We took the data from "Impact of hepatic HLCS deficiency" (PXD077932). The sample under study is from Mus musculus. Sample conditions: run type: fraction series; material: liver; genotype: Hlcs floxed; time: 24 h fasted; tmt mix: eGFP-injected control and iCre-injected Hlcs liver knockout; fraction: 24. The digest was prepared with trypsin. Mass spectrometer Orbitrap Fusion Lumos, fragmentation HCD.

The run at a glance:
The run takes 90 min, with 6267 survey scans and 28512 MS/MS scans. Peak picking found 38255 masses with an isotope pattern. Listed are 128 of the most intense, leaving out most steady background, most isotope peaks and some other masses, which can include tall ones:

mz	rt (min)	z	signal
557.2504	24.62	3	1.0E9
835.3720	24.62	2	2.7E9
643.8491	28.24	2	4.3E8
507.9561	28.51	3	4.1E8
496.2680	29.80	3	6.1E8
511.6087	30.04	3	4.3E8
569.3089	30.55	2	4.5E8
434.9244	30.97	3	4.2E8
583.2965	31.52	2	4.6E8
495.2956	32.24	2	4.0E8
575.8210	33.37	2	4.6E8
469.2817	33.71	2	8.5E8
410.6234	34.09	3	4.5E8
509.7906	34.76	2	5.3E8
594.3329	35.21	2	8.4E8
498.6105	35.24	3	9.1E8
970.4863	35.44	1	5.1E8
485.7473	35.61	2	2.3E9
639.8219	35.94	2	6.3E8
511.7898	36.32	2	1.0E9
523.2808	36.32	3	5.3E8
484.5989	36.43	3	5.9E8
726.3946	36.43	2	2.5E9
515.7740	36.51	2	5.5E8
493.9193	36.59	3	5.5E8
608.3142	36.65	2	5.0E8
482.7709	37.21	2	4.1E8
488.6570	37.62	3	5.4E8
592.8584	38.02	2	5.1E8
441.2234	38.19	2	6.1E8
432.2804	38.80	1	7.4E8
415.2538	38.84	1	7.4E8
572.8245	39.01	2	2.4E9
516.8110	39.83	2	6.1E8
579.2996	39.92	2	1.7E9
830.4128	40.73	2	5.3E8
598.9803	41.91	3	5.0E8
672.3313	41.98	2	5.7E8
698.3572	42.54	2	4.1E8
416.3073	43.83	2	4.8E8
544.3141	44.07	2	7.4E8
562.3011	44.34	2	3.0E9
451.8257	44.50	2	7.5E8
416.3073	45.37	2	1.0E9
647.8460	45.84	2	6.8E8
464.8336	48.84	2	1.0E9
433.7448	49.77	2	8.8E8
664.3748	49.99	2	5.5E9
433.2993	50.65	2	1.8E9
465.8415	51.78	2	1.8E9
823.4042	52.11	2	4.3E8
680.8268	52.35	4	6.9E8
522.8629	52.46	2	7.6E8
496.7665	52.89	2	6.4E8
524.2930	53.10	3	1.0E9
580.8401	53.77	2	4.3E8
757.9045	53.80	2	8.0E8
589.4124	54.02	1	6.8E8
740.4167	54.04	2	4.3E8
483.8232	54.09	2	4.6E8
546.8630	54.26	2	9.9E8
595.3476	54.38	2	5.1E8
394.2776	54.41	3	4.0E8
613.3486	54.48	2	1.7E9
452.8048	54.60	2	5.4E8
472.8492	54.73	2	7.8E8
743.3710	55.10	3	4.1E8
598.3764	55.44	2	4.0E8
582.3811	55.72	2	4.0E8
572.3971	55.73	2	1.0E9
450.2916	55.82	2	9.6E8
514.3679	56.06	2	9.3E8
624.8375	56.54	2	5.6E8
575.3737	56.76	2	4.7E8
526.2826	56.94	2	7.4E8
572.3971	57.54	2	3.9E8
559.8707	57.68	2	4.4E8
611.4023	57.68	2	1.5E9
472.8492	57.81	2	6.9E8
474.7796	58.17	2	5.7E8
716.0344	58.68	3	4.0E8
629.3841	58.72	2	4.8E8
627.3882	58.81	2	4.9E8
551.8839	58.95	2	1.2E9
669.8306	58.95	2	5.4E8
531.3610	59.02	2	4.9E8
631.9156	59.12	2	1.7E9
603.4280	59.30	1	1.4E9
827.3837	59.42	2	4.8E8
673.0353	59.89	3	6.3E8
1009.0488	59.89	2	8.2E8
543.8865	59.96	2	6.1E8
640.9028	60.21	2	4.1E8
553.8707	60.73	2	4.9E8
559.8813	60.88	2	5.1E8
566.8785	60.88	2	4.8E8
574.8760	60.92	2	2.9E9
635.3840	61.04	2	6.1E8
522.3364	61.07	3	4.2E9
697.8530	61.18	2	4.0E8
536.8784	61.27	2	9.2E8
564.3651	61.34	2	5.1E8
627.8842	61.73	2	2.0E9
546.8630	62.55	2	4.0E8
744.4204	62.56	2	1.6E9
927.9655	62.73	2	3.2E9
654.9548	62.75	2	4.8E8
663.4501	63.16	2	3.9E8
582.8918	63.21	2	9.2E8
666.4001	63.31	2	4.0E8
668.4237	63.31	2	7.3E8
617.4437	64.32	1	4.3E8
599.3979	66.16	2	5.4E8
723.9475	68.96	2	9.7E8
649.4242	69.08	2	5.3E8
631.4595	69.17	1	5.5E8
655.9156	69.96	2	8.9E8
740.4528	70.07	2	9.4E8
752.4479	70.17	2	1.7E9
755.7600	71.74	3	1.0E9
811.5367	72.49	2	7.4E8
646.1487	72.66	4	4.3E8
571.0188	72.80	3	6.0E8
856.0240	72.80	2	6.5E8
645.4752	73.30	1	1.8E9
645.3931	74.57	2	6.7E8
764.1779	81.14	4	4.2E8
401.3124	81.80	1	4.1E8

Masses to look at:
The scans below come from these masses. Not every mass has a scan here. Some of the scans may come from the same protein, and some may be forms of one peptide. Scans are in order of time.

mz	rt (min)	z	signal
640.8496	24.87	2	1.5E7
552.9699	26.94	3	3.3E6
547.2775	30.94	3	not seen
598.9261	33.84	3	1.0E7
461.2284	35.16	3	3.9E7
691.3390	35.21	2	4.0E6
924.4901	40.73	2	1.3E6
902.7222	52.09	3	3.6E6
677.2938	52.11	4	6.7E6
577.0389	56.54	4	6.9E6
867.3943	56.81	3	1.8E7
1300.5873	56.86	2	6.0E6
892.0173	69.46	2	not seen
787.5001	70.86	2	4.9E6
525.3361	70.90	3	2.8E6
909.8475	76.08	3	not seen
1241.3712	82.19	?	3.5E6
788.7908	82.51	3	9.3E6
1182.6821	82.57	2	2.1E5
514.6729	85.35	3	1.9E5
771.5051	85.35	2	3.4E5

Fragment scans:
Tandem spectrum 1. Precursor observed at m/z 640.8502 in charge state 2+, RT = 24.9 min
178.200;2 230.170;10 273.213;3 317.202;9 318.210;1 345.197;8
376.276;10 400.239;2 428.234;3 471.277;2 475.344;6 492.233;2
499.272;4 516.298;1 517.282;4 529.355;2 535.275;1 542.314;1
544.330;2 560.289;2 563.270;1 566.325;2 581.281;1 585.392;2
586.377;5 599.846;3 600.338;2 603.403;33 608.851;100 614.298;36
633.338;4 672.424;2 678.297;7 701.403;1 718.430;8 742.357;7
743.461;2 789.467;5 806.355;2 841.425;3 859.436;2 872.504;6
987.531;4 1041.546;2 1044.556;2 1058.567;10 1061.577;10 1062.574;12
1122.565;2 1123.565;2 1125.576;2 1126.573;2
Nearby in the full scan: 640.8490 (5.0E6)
Best candidate: (tmt)-DM(ox)AN(deam)QVK(tmt), 0.99
Annotated peaks:
230.170	cleaved tag
317.202	a_1
345.197	b_1
376.276	y_1
428.234	b_2-CH4SO
475.344	y_2
492.233	b_2
499.272	b_3-CH4SO
535.275	a_3
563.270	b_3
585.392	y_3-H2O
586.377	y_3-NH3
603.403	y_3
608.851	p-CH4SO++
614.298	b_4-CH4SO
678.297	b_4
701.403	y_4-NH3
718.430	y_4
742.357	b_5-CH4SO
789.467	y_5
806.355	b_5
841.425	b_6-CH4SO
872.504	y_6-CH4SO

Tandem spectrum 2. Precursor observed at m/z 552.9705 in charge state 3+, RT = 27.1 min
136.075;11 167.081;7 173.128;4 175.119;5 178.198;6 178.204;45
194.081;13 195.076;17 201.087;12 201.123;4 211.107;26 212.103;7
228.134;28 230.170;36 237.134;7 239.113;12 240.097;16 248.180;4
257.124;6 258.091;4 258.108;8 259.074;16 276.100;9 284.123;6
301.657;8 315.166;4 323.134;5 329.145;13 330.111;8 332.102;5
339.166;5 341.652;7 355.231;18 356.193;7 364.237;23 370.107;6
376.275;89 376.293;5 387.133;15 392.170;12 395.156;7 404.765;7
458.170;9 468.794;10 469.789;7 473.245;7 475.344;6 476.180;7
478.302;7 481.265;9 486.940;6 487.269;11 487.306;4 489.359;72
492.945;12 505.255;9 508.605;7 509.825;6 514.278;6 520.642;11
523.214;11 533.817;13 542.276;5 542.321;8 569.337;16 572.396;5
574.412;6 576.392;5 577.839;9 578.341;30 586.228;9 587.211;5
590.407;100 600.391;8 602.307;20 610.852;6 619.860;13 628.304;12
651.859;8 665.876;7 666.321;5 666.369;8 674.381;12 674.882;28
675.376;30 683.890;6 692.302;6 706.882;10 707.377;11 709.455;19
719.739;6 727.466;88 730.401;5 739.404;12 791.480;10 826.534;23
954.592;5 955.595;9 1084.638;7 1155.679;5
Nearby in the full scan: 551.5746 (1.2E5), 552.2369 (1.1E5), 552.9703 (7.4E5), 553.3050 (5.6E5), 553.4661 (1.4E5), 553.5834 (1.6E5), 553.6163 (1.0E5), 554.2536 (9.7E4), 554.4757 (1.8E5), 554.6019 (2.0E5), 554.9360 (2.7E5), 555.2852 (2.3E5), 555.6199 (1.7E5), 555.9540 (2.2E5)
Best candidate: none found

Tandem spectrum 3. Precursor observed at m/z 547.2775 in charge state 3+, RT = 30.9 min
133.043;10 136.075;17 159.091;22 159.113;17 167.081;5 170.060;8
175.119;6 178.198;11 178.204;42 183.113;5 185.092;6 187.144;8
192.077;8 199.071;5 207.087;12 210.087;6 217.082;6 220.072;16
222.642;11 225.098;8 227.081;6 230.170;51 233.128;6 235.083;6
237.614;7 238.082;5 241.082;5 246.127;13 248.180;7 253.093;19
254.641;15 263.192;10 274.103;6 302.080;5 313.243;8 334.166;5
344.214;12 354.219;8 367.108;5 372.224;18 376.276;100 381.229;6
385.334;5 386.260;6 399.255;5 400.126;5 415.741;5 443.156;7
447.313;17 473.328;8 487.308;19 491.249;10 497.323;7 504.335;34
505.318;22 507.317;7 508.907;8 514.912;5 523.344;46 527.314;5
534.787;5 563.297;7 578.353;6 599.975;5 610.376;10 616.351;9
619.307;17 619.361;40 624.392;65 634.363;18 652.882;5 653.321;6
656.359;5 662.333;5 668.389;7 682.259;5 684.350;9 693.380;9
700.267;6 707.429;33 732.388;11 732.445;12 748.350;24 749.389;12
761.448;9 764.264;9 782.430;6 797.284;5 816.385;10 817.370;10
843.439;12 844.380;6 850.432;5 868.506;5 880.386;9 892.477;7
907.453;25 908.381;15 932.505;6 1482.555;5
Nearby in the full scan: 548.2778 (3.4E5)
Best candidate: (tmt)-NM(ox)QEC(cam)IDQK(tmt), 0.99
Annotated peaks:
133.043	C(cam) immonium
230.170	cleaved tag
344.214	b_1
376.276	y_1
487.308	y_2-NH3
491.249	b_2
504.335	y_2
619.307	b_3
619.361	y_3
684.350	b_4-CH4SO
732.445	y_4
748.350	b_4
844.380	b_5-CH4SO
880.386	a_5
892.477	y_5
908.381	b_5

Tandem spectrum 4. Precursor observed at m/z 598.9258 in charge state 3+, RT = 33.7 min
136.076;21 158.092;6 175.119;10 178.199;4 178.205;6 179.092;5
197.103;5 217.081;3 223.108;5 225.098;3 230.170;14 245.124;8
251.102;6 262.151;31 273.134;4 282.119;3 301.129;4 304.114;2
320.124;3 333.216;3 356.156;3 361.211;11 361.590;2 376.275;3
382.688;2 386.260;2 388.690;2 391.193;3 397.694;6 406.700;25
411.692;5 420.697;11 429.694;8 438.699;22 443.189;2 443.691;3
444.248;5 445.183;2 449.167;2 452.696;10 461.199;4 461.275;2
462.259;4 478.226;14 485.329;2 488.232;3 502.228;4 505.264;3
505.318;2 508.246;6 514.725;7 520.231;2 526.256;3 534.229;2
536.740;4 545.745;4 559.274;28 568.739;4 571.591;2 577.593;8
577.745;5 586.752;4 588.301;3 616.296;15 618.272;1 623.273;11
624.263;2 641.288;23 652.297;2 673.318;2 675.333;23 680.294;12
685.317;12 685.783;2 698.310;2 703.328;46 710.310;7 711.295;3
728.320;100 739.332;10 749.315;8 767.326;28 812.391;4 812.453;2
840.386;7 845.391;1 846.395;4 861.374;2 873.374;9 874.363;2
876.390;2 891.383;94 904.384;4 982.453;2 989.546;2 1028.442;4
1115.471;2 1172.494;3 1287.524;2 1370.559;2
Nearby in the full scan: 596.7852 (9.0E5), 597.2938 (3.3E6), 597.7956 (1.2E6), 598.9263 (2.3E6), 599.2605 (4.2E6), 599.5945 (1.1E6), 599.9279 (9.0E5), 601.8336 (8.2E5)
Best candidate: (tmt)-MM(ox)N(deam)GSHYSYSESR, 0.98
Annotated peaks:
136.076	Y immonium
158.092	y_1-NH3
175.119	y_1
197.103	internal-SH-CO
217.081	internal-SE
223.108	internal-YS-CO
225.098	internal-SH
230.170	cleaved tag
245.124	y_2-NH3
251.102	internal-YS
262.151	y_2
273.134	internal-HY-CO
282.119	internal-GSH
301.129	internal-HY
304.114	internal-SES
333.216	a_1
361.211	b_1
391.193	y_3
443.691	b_6-H2O++
444.248	b_2-CH4SO
445.183	internal-GSHY
452.696	b_6++
461.199	y_4-NH3
478.226	y_4
508.246	b_2
514.725	y_8++
534.229	b_7++
559.274	b_3-CH4SO
568.739	b_8-H2O++
577.593	p-CH4SO+++
577.745	b_8++
586.752	y_10++
616.296	b_4-CH4SO
623.273	b_3
624.263	y_5-NH3
641.288	y_5
652.297	a_4
680.294	b_4
703.328	b_5-CH4SO
710.310	y_6-H2O
711.295	y_6-NH3
728.320	y_6
739.332	a_5
749.315	b_5-H2O
767.326	b_5
840.386	b_6-CH4SO
873.374	y_7-H2O
874.363	y_7-NH3
876.390	a_6
891.383	y_7
904.384	b_6
1028.442	y_8
1115.471	y_9
1172.494	y_10
1287.524	y_11
1370.559	y_12-CH4SO

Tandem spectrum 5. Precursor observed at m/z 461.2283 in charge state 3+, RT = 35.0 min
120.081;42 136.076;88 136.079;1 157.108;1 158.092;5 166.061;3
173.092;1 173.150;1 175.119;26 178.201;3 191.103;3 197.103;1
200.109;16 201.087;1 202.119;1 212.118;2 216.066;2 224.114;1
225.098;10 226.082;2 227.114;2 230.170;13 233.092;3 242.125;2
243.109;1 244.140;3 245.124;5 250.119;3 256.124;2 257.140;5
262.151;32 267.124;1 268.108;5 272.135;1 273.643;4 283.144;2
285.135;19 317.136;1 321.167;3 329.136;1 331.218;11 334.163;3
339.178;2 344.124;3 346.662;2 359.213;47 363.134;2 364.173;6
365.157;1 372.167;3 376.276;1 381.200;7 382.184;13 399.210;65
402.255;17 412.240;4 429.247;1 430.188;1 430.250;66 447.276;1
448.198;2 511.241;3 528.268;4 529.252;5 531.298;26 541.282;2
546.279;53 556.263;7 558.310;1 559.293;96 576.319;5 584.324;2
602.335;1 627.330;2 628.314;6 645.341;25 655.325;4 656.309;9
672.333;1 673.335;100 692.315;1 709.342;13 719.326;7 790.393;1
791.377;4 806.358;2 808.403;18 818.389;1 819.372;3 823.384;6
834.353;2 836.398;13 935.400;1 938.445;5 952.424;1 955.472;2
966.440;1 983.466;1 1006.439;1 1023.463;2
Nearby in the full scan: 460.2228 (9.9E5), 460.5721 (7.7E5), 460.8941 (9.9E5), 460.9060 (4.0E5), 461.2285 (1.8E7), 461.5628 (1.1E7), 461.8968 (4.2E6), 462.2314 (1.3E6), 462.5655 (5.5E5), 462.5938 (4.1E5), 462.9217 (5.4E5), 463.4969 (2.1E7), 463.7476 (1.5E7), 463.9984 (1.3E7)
Best candidate: (tmt)-EAENYFHSR, 0.99
Annotated peaks:
120.081	F immonium
136.076	Y immonium
157.108	y_1-H2O
158.092	y_1-NH3
173.092	internal-AE-CO
175.119	y_1
191.103	y_3-H2O++
197.103	internal-HS-CO
200.109	y_3++
201.087	internal-AE
225.098	internal-HS
230.170	cleaved tag
244.140	y_2-H2O
245.124	y_2-NH3
257.140	internal-FH-CO
262.151	y_2
273.643	y_4++
285.135	internal-FH
331.218	a_1
346.662	y_5-NH3++
359.213	b_1
372.167	internal-FHS
381.200	y_3-H2O
382.184	y_3-NH3
399.210	y_3
402.255	a_2
412.240	b_2-H2O
430.250	b_2
448.198	internal-YFH
528.268	y_4-H2O
529.252	y_4-NH3
531.298	a_3
541.282	b_3-H2O
546.279	y_4
559.293	b_3
645.341	a_4
655.325	b_4-H2O
656.309	b_4-NH3
673.335	b_4
692.315	y_5-NH3
709.342	y_5
806.358	y_6-NH3
808.403	a_5
818.389	b_5-H2O
819.372	b_5-NH3
823.384	y_6
836.398	b_5
935.400	y_7-NH3
952.424	y_7
955.472	a_6
966.440	b_6-NH3
983.466	b_6
1006.439	y_8-NH3
1023.463	y_8

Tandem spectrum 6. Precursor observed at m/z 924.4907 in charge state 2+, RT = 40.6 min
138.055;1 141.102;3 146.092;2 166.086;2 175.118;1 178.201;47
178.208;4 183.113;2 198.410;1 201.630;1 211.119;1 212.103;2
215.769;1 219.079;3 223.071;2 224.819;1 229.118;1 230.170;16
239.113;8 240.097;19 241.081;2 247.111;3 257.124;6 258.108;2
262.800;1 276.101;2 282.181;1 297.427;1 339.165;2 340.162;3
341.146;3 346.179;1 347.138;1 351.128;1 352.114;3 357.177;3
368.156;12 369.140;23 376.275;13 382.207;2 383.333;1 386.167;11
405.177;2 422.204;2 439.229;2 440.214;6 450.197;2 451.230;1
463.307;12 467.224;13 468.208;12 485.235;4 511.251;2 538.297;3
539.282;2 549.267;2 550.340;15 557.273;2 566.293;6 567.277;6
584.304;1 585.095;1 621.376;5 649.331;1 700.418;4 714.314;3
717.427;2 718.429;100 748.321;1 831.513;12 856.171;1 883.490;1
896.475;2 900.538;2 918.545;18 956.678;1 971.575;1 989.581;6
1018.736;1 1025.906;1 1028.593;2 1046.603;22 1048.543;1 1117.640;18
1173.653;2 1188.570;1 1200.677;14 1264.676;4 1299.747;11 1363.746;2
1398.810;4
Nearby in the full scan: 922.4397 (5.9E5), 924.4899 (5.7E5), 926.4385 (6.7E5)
Best candidate: QQEVVM(ox)AGASLPASSK(tmt), 0.99
Annotated peaks:
219.079	internal-M(ox)A
229.118	internal-EV
230.170	cleaved tag
239.113	b_2-H2O
240.097	b_2-NH3
247.111	internal-VM(ox)
257.124	b_2
258.108	internal-QE
276.101	internal-M(ox)AG
282.181	internal-LPA
339.165	internal-QEV-H2O
346.179	internal-VVM(ox)
347.138	internal-M(ox)AGA
357.177	internal-QEV
368.156	b_3-H2O
369.140	b_3-NH3
376.275	y_1
386.167	b_3
463.307	y_2
467.224	b_4-H2O
468.208	b_4-NH3
485.235	b_4
550.340	y_3
566.293	b_5-H2O
567.277	b_5-NH3
584.304	b_5
621.376	y_4
700.418	y_5-H2O
714.314	b_6-NH3
718.429	y_5
831.513	y_6
900.538	y_7-H2O
918.545	y_7
971.575	y_8-H2O
989.581	y_8
1028.593	y_9-H2O
1046.603	y_9
1117.640	y_10
1200.677	y_11-CH4SO
1264.676	y_11
1299.747	y_12-CH4SO
1363.746	y_12
1398.810	y_13-CH4SO

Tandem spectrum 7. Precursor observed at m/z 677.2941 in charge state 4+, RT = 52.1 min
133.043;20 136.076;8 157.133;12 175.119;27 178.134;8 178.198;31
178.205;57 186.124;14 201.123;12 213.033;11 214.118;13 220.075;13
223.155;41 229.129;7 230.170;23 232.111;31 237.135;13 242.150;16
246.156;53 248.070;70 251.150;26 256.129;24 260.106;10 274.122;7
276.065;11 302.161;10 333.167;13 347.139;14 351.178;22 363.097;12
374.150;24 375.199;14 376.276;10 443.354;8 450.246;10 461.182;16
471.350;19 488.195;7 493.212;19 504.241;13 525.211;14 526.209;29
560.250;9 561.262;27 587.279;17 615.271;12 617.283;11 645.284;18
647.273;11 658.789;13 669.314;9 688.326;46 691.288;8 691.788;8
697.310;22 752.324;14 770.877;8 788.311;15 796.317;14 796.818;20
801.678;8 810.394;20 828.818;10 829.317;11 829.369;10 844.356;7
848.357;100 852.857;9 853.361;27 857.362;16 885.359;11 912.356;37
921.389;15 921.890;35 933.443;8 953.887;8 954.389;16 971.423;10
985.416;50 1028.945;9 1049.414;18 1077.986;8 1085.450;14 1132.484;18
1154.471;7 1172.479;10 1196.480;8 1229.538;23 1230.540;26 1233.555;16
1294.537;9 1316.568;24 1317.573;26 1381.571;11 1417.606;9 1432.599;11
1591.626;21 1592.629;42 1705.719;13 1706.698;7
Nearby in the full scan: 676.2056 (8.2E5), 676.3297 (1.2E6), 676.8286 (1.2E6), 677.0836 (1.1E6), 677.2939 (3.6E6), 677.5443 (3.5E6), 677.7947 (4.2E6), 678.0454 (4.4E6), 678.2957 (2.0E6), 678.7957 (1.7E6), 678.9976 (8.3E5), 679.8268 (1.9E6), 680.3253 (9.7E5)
Best candidate: GAISC(cam)VNVHIC(cam)DSPFHC(cam)TM(ox)EEAR, 0.90
Annotated peaks:
133.043	C(cam) immonium
175.119	y_1
229.129	y_2-NH3
242.150	b_3
246.156	y_2
375.199	y_3
493.212	y_8-CH4SO++
504.241	y_4
525.211	y_8++
587.279	y_5-CH4SO
615.271	y_10-CH4SO++
647.273	y_10++
688.326	y_6-CH4SO
752.324	y_6
829.369	b_15++
848.357	y_7-CH4SO
912.356	y_7
985.416	y_8-CH4SO
1049.414	y_8
1132.484	y_9-CH4SO
1196.480	y_9
1229.538	y_10-CH4SO
1230.540	y_10-CH4SO M+1
1316.568	y_11-CH4SO
1317.573	y_11-CH4SO M+1
1591.626	y_13-CH4SO

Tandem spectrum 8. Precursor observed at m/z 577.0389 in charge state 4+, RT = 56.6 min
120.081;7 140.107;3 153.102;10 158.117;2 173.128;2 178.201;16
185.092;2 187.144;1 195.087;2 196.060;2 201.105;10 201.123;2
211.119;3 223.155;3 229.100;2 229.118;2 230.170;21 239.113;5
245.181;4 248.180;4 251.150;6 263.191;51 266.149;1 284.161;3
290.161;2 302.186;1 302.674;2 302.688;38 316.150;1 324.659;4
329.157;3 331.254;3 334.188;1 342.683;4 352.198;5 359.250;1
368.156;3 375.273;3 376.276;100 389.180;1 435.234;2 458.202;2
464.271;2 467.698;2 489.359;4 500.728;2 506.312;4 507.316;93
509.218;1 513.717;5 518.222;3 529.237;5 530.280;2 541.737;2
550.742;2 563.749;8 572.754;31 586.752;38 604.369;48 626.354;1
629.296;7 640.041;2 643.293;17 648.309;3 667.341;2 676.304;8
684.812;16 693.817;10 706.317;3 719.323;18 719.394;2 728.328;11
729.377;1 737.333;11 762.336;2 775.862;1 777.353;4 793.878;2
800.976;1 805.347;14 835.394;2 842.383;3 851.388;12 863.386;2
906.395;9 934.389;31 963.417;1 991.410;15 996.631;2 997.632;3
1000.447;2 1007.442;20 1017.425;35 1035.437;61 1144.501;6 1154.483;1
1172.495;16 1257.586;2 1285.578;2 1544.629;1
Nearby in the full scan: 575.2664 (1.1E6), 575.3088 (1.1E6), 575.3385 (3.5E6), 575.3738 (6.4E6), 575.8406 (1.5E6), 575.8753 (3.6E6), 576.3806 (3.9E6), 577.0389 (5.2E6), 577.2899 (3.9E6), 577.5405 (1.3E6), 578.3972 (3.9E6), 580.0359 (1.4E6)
Best candidate: GDREAFEETHLTSLDPMK(tmt), 0.99
Annotated peaks:
120.081	F immonium
173.128	internal-SL-CO
201.105	internal-PM-CO
201.123	internal-SL
211.119	internal-TH-CO
223.155	internal-HL-CO
229.100	internal-PM
229.118	internal-LD
230.170	cleaved tag
239.113	internal-TH
251.150	internal-HL
302.688	y_3++
316.150	internal-SLD
329.157	b_3
334.188	internal-THL-H2O
352.198	internal-THL
359.250	y_1-NH3
368.156	internal-ETH
376.276	y_1
458.202	b_4
467.698	b_8++
507.316	y_2
509.218	b_9-H2O++
518.222	b_9++
529.237	b_5
586.752	b_10++
604.369	y_3
643.293	b_11++
648.309	a_6
676.304	b_6
684.812	b_12-H2O++
693.817	b_12++
719.394	y_4
728.328	b_13-H2O++
737.333	b_13++
777.353	a_7
793.878	b_14++
805.347	b_7
842.383	b_15-H2O++
851.388	b_15++
906.395	a_8
934.389	b_8
1007.442	a_9
1017.425	b_9-H2O
1035.437	b_9
1144.501	a_10
1154.483	b_10-H2O
1172.495	b_10
1257.586	a_11
1285.578	b_11

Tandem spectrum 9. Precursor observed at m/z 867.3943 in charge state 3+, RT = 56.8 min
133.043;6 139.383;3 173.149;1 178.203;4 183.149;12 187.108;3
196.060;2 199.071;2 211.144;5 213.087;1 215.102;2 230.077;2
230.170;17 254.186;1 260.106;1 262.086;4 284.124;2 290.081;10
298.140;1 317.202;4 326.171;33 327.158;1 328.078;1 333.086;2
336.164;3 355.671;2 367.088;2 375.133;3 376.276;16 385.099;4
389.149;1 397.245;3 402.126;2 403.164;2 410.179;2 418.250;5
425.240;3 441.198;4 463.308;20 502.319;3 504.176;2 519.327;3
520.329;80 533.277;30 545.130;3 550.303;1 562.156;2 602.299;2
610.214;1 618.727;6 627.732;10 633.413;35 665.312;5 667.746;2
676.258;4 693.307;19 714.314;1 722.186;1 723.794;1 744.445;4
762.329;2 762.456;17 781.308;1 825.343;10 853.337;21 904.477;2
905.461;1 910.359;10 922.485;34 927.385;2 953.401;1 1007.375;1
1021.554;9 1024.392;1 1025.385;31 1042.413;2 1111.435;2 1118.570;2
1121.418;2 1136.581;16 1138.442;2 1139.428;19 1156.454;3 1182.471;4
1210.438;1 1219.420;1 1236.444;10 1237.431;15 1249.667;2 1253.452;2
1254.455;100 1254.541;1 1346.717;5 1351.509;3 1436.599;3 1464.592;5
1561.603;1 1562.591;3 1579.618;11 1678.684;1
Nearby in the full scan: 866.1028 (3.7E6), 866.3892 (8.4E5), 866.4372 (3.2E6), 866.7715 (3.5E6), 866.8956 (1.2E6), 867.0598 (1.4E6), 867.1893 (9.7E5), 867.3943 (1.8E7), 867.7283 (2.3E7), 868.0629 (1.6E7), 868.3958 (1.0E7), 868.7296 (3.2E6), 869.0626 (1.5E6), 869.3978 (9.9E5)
Best candidate: (tmt)-STDC(cam)C(cam)GDNDPIDVC(cam)EIGSK(tmt), 0.99
Annotated peaks:
133.043	C(cam) immonium
183.149	internal-PI-CO
187.108	internal-DV-CO
211.144	internal-PI
213.087	internal-DP
215.102	internal-DV
230.077	internal-DN
230.170	cleaved tag
260.106	internal-VC(cam)
262.086	internal-C(cam)E-CO
290.081	internal-C(cam)E
317.202	b_1
326.171	internal-DPI
333.086	internal-C(cam)GD
375.133	internal-DVC(cam)
376.276	y_1
389.149	internal-VC(cam)E
402.126	internal-GDND
403.164	internal-C(cam)EI
418.250	b_2
425.240	internal-PIDV
441.198	internal-DPID
463.308	y_2
502.319	y_3-H2O
504.176	internal-DVC(cam)E
520.329	y_3
533.277	b_3
633.413	y_4
665.312	a_4
693.307	b_4
714.314	internal-PIDVC(cam)E
744.445	y_5-H2O
762.456	y_5
825.343	a_5
853.337	b_5
904.477	y_6-H2O
905.461	y_6-NH3
910.359	b_6
922.485	y_6
1007.375	b_7-H2O
1021.554	y_7
1025.385	b_7
1111.435	a_8
1118.570	y_8-H2O
1121.418	b_8-H2O
1136.581	y_8
1139.428	b_8
1236.444	b_9-H2O
1237.431	b_9-NH3
1249.667	y_9
1254.455	b_9
1346.717	y_10
1351.509	b_10
1436.599	a_11
1464.592	b_11
1561.603	b_12-H2O
1562.591	b_12-NH3
1579.618	b_12
1678.684	b_13

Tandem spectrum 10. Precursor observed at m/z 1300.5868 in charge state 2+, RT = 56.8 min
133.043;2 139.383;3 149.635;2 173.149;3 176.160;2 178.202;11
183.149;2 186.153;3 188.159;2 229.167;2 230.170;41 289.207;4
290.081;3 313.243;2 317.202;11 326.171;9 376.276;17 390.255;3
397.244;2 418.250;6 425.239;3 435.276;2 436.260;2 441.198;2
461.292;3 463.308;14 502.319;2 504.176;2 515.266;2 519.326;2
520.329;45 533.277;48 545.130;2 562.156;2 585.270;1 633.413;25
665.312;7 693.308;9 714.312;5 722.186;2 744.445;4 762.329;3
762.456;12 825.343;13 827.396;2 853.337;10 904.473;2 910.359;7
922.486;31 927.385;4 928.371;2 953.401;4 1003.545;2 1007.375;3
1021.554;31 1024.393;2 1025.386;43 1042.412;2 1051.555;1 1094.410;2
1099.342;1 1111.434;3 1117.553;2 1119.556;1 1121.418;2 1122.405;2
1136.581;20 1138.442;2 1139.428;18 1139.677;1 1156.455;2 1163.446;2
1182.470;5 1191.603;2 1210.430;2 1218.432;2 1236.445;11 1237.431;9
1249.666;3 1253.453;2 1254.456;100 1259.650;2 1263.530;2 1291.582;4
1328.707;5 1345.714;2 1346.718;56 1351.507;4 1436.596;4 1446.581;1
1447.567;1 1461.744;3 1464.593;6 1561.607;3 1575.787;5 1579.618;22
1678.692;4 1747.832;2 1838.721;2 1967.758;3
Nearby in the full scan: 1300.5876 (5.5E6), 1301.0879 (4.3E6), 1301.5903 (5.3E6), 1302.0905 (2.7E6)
The same neutral mass as scan 9, in a different charge state and at about the same time. Shared peaks include scan 9's y_3, y_4, y_5, y_6, y_7, y_8, y_9 and y_10.
Best candidate: (tmt)-STDC(cam)C(cam)GDNDPIDVC(cam)EIGSK(tmt), 0.99
Annotated peaks:
133.043	C(cam) immonium
230.170	cleaved tag
289.207	a_1
290.081	internal-C(cam)E
317.202	b_1
326.171	internal-DPI
376.276	y_1
390.255	a_2
418.250	b_2
425.239	internal-PIDV
441.198	internal-DPID
463.308	y_2
502.319	y_3-H2O
504.176	internal-DVC(cam)E
515.266	b_3-H2O
520.329	y_3
533.277	b_3
585.270	internal-PIDVC(cam)
633.413	y_4
665.312	a_4
693.308	b_4
714.312	internal-PIDVC(cam)E
744.445	y_5-H2O
762.456	y_5
825.343	a_5
853.337	b_5
904.473	y_6-H2O
910.359	b_6
922.486	y_6
1003.545	y_7-H2O
1007.375	b_7-H2O
1021.554	y_7
1025.386	b_7
1111.434	a_8
1119.556	y_8-NH3
1121.418	b_8-H2O
1122.405	b_8-NH3
1136.581	y_8
1139.428	b_8
1236.445	b_9-H2O
1237.431	b_9-NH3
1249.666	y_9
1254.456	b_9
1291.582	p-H2O++
1328.707	y_10-H2O
1346.718	y_10
1351.507	b_10
1436.596	a_11
1446.581	b_11-H2O
1447.567	b_11-NH3
1461.744	y_11
1464.593	b_11
1561.607	b_12-H2O
1575.787	y_12
1579.618	b_12
1678.692	b_13
1747.832	y_14
1838.721	b_14
1967.758	b_15

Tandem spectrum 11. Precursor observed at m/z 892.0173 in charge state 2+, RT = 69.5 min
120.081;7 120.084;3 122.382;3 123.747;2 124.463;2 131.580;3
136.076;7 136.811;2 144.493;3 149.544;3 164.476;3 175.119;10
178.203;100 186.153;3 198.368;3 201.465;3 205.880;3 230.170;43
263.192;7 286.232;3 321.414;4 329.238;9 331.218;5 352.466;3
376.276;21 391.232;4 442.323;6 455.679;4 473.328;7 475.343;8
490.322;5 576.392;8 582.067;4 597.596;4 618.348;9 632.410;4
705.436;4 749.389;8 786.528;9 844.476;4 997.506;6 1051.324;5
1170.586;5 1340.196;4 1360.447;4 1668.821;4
Best candidate: (tmt)-TMGVMFTPLTVK(tmt), 0.95
Annotated peaks:
120.081	F immonium
230.170	cleaved tag
331.218	b_1
376.276	y_1
475.343	y_2
576.392	y_3
618.348	b_4
749.389	b_5
786.528	y_5
997.506	b_7

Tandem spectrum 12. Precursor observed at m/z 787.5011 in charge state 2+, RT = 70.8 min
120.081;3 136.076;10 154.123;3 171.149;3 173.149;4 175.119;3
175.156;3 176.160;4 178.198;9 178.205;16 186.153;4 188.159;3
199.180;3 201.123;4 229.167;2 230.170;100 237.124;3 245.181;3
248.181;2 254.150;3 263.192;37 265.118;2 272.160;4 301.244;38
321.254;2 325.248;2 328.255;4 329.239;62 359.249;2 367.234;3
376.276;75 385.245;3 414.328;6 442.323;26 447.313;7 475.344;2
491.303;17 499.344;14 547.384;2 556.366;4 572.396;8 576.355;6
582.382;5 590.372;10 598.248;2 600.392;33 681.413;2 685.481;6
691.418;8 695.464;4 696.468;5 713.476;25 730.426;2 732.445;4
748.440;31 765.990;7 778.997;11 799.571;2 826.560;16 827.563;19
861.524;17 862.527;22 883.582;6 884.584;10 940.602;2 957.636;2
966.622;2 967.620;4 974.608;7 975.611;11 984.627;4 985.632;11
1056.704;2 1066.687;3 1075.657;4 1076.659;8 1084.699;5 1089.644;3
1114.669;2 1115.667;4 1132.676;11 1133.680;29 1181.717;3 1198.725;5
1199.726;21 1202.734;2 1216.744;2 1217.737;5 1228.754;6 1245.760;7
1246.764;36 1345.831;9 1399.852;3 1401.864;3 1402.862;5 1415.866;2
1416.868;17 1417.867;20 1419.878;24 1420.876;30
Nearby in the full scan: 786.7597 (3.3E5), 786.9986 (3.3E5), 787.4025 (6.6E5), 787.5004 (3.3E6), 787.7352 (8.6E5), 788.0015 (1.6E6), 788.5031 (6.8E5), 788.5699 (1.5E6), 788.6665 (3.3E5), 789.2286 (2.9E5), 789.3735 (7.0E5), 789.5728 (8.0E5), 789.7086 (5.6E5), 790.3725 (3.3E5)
Best candidate: (tmt)-VIGTLLGTVDK(tmt), 0.99
Annotated peaks:
201.123	internal-TV
230.170	cleaved tag
254.150	internal-IGT-H2O
272.160	internal-IGT
301.244	a_1
329.239	b_1
359.249	y_1-NH3
376.276	y_1
385.245	internal-IGTL
414.328	a_2
442.323	b_2
491.303	y_2
499.344	b_3
572.396	a_4
582.382	b_4-H2O
590.372	y_3
600.392	b_4
685.481	a_5
691.418	y_4
695.464	b_5-H2O
713.476	b_5
730.426	y_5-H2O
748.440	y_5
826.560	b_6
861.524	y_6
883.582	b_7
966.622	b_8-H2O
974.608	y_7
984.627	b_8
1075.657	y_8
1114.669	y_9-H2O
1132.676	y_9
1198.725	b_10
1245.760	y_10

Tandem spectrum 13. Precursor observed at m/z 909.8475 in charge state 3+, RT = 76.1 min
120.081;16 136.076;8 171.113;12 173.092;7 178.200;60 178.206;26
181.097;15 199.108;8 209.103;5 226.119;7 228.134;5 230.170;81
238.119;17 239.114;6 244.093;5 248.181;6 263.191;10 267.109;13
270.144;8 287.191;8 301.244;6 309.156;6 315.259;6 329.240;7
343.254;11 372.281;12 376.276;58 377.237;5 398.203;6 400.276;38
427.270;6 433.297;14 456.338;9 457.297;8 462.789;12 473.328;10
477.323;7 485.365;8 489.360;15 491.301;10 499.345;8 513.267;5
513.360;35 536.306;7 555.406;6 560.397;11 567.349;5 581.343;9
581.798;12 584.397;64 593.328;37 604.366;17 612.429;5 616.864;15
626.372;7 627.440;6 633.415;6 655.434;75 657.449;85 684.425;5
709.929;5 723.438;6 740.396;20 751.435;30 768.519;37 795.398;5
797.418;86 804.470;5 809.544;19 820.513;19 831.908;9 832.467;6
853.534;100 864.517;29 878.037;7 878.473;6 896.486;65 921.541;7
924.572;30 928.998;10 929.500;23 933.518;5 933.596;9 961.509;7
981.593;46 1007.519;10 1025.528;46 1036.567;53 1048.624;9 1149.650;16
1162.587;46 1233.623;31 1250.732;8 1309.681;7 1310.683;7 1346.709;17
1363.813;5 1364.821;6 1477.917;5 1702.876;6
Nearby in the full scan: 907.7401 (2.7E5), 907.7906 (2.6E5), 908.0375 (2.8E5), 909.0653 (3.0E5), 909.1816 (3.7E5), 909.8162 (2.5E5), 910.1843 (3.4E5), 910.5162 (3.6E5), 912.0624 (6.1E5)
Best candidate: (tmt)-LIAAIC(cam)AGPTALLAHEVGFGC(cam)K(tmt), 0.90
Annotated peaks:
120.081	F immonium
226.119	internal-AGP
230.170	cleaved tag
270.144	internal-PTA
315.259	a_1
343.254	b_1
376.276	y_1
456.338	b_2
513.267	y_7++
536.306	y_2
567.349	internal-PTALLA
581.798	y_8++
593.328	y_3
740.396	y_4
797.418	y_5
896.486	y_6
928.998	y_16++
929.500	y_16++ M+1
1007.519	y_7-H2O
1025.528	y_7
1162.587	y_8
1233.623	y_9
1346.709	y_10

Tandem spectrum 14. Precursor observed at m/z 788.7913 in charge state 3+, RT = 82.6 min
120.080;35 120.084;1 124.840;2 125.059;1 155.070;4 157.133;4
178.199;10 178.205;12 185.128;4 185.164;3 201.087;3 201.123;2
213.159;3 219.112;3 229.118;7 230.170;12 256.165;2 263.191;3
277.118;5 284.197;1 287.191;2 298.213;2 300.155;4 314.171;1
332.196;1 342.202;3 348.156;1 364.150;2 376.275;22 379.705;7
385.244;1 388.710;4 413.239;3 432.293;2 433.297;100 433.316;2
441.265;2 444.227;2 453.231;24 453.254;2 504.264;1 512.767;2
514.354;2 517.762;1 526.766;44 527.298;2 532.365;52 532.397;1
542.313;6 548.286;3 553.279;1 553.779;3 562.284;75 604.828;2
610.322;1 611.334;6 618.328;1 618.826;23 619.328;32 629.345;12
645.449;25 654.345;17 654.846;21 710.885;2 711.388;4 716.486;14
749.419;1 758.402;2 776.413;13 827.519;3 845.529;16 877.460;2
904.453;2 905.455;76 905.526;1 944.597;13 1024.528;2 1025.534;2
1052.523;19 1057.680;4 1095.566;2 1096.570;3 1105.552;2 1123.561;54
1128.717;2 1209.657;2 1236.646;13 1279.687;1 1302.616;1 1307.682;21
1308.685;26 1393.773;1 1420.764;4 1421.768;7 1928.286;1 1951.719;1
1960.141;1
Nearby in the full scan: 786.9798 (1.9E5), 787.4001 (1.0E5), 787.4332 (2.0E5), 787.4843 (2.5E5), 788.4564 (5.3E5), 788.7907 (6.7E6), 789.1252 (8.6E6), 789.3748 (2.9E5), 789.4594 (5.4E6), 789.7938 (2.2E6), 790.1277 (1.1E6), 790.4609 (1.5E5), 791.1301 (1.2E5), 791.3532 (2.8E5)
Best candidate: (tmt)-GPGTSFEFALAIVEALVGK(tmt), 0.99
Annotated peaks:
120.080	F immonium
157.133	internal-AL-CO
185.128	internal-AL
185.164	internal-IV-CO
201.087	internal-EA
201.123	internal-VE-CO
213.159	internal-IV
219.112	internal-FA
229.118	internal-VE
230.170	cleaved tag
256.165	internal-ALA
277.118	internal-FE
284.197	internal-AIV
287.191	b_1
298.213	internal-LAI
300.155	internal-VEA
314.171	internal-EAL
332.196	internal-FAL
342.202	internal-IVE
348.156	internal-EFA
364.150	internal-SFE
376.275	y_1
413.239	internal-AIVE
433.297	y_2
441.265	b_3
514.354	y_3-H2O
532.365	y_3
542.313	b_4
611.334	b_5-H2O
629.345	b_5
645.449	y_4
716.486	y_5
758.402	b_6-H2O
776.413	b_6
827.519	y_6-H2O
845.529	y_6
877.460	a_7
905.455	b_7
944.597	y_7
1024.528	a_8
1025.534	a_8 M+1
1052.523	b_8
1057.680	y_8
1095.566	a_9
1096.570	a_9 M+1
1105.552	b_9-H2O
1123.561	b_9
1128.717	y_9
1236.646	b_10
1279.687	a_11
1307.682	b_11
1308.685	b_11 M+1
1420.764	b_12
1421.768	b_12 M+1

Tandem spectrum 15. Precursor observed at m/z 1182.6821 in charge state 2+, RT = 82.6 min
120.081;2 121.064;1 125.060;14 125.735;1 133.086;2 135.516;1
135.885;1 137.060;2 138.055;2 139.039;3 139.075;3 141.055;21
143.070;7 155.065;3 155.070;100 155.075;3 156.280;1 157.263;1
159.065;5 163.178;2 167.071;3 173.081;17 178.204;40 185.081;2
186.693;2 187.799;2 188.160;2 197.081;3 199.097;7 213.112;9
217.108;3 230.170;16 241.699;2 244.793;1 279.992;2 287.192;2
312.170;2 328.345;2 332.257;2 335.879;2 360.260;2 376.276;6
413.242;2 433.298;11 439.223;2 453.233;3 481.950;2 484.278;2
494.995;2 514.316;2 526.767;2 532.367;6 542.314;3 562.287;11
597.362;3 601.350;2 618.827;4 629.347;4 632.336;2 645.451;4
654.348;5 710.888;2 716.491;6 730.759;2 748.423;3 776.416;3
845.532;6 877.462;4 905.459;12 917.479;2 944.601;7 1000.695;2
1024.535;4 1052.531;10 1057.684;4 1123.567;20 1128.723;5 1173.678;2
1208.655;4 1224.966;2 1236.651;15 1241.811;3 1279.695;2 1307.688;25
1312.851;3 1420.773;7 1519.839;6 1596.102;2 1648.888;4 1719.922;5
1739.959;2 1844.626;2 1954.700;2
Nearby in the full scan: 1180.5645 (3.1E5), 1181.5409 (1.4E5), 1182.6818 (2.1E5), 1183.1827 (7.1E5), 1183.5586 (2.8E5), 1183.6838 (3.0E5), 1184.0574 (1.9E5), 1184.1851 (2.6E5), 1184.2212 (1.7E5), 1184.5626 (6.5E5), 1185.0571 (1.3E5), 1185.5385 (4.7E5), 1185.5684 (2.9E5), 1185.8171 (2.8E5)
The same neutral mass as scan 14, at another charge and at about the same time. Recurring here: scan 14's y_2, y_3, y_4, y_5, y_6, y_7, y_8 and y_9.
Best candidate: (tmt)-GPGTSFEFALAIVEALVGK(tmt), 0.99
Annotated peaks:
120.081	F immonium
230.170	cleaved tag
287.192	b_1
376.276	y_1
413.242	internal-AIVE
433.298	y_2
532.367	y_3
542.314	b_4
601.350	a_5
629.347	b_5
645.451	y_4
716.491	y_5
748.423	a_6
776.416	b_6
845.532	y_6
877.462	a_7
905.459	b_7
944.601	y_7
1024.535	a_8
1052.531	b_8
1057.684	y_8
1123.567	b_9
1128.723	y_9
1173.678	p-H2O++
1208.655	a_10
1236.651	b_10
1241.811	y_10
1279.695	a_11
1307.688	b_11
1312.851	y_11
1420.773	b_12
1519.839	b_13
1648.888	b_14
1719.922	b_15

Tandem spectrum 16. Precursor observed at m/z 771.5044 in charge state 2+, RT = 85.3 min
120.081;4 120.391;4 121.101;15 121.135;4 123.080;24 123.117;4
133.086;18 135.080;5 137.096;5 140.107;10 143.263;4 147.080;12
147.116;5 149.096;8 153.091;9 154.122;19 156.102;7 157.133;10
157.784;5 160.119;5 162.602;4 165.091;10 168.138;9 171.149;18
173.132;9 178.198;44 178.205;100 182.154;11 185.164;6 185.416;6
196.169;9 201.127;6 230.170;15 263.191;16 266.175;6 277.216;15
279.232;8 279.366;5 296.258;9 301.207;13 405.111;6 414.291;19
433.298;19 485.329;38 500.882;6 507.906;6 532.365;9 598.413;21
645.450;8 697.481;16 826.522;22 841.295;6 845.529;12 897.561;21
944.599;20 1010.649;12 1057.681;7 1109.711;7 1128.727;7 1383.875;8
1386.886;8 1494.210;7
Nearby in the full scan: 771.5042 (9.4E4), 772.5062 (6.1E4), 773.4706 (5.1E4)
Relative to scan 15, the neutral mass is about 822.36 Da lighter. Shared peaks include that scan's y_2, y_3, y_4, y_6, y_7, y_8 and y_9. Moved by the same mass: that scan's b_9 to 301.207 (b_1 here), b_10 to 414.291 (b_2 here), b_11 to 485.329 (b_3 here), b_12 to 598.413 (b_4 here), b_13 to 697.481 (b_5 here).
Best candidate: (tmt)-ALAIVEALVGK(tmt), 0.99
Annotated peaks:
230.170	cleaved tag
301.207	b_1
414.291	b_2
433.298	y_2
485.329	b_3
532.365	y_3
598.413	b_4
645.450	y_4
697.481	b_5
826.522	b_6
845.529	y_6
897.561	b_7
944.599	y_7
1010.649	b_8
1057.681	y_8
1109.711	b_9
1128.727	y_9

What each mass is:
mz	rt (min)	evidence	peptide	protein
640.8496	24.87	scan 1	(tmt)-DM(ox)AN(deam)QVK(tmt)	Park7
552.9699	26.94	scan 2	unknown	-
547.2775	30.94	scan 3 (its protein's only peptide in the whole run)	(tmt)-NM(ox)QEC(cam)IDQK(tmt)	Hjv (rests on one peptide)
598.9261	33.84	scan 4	(tmt)-MM(ox)N(deam)GSHYSYSESR	Park7
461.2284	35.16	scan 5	(tmt)-EAENYFHSR	Pnpo
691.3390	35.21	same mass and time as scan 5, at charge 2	(tmt)-EAENYFHSR	Pnpo
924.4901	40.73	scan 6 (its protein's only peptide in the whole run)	QQEVVM(ox)AGASLPASSK(tmt)	Acbd3 (rests on one peptide)
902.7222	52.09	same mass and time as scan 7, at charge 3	GAISC(cam)VNVHIC(cam)DSPFHC(cam)TM(ox)EEAR	Ppa2
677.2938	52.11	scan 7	GAISC(cam)VNVHIC(cam)DSPFHC(cam)TM(ox)EEAR	Ppa2
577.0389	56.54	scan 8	GDREAFEETHLTSLDPMK(tmt)	Pnpo
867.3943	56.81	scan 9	(tmt)-STDC(cam)C(cam)GDNDPIDVC(cam)EIGSK(tmt)	Ppa2
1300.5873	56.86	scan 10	(tmt)-STDC(cam)C(cam)GDNDPIDVC(cam)EIGSK(tmt)	Ppa2
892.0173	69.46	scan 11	(tmt)-TMGVMFTPLTVK(tmt)	Eif3f
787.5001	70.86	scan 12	(tmt)-VIGTLLGTVDK(tmt)	Eif3f
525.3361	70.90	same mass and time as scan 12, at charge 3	(tmt)-VIGTLLGTVDK(tmt)	Eif3f
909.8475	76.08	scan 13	(tmt)-LIAAIC(cam)AGPTALLAHEVGFGC(cam)K(tmt)	Park7
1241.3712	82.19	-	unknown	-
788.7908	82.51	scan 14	(tmt)-GPGTSFEFALAIVEALVGK(tmt)	Park7
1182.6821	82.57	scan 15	(tmt)-GPGTSFEFALAIVEALVGK(tmt)	Park7
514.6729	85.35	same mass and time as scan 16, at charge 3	(tmt)-ALAIVEALVGK(tmt)	Park7
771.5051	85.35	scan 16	(tmt)-ALAIVEALVGK(tmt)	Park7

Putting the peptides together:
- Scans 1, 4, 13, 14, 15 and 16: 5 peptides of Parkinson disease protein 7 homolog (Park7, Q99LX0). These scans cover residues 101-122, 133-145 and 157-182 of its 189 residues.
- Scans 5 and 8: 2 peptides of Pyridoxine-5'-phosphate oxidase (Pnpo, Q91XF0). These scans cover residues 43-60 and 153-161 of its 261 residues.
- Scans 7, 9 and 10: 2 peptides of Inorganic pyrophosphatase 2, mitochondrial (Ppa2, Q91VM9). These scans cover residues 153-171 and 281-303 of its 330 residues.
- Scans 11 and 12: 2 peptides of Eukaryotic translation initiation factor 3 subunit F (Eif3f, Q9DCH4). These scans cover residues 120-130 and 231-242 of its 361 residues.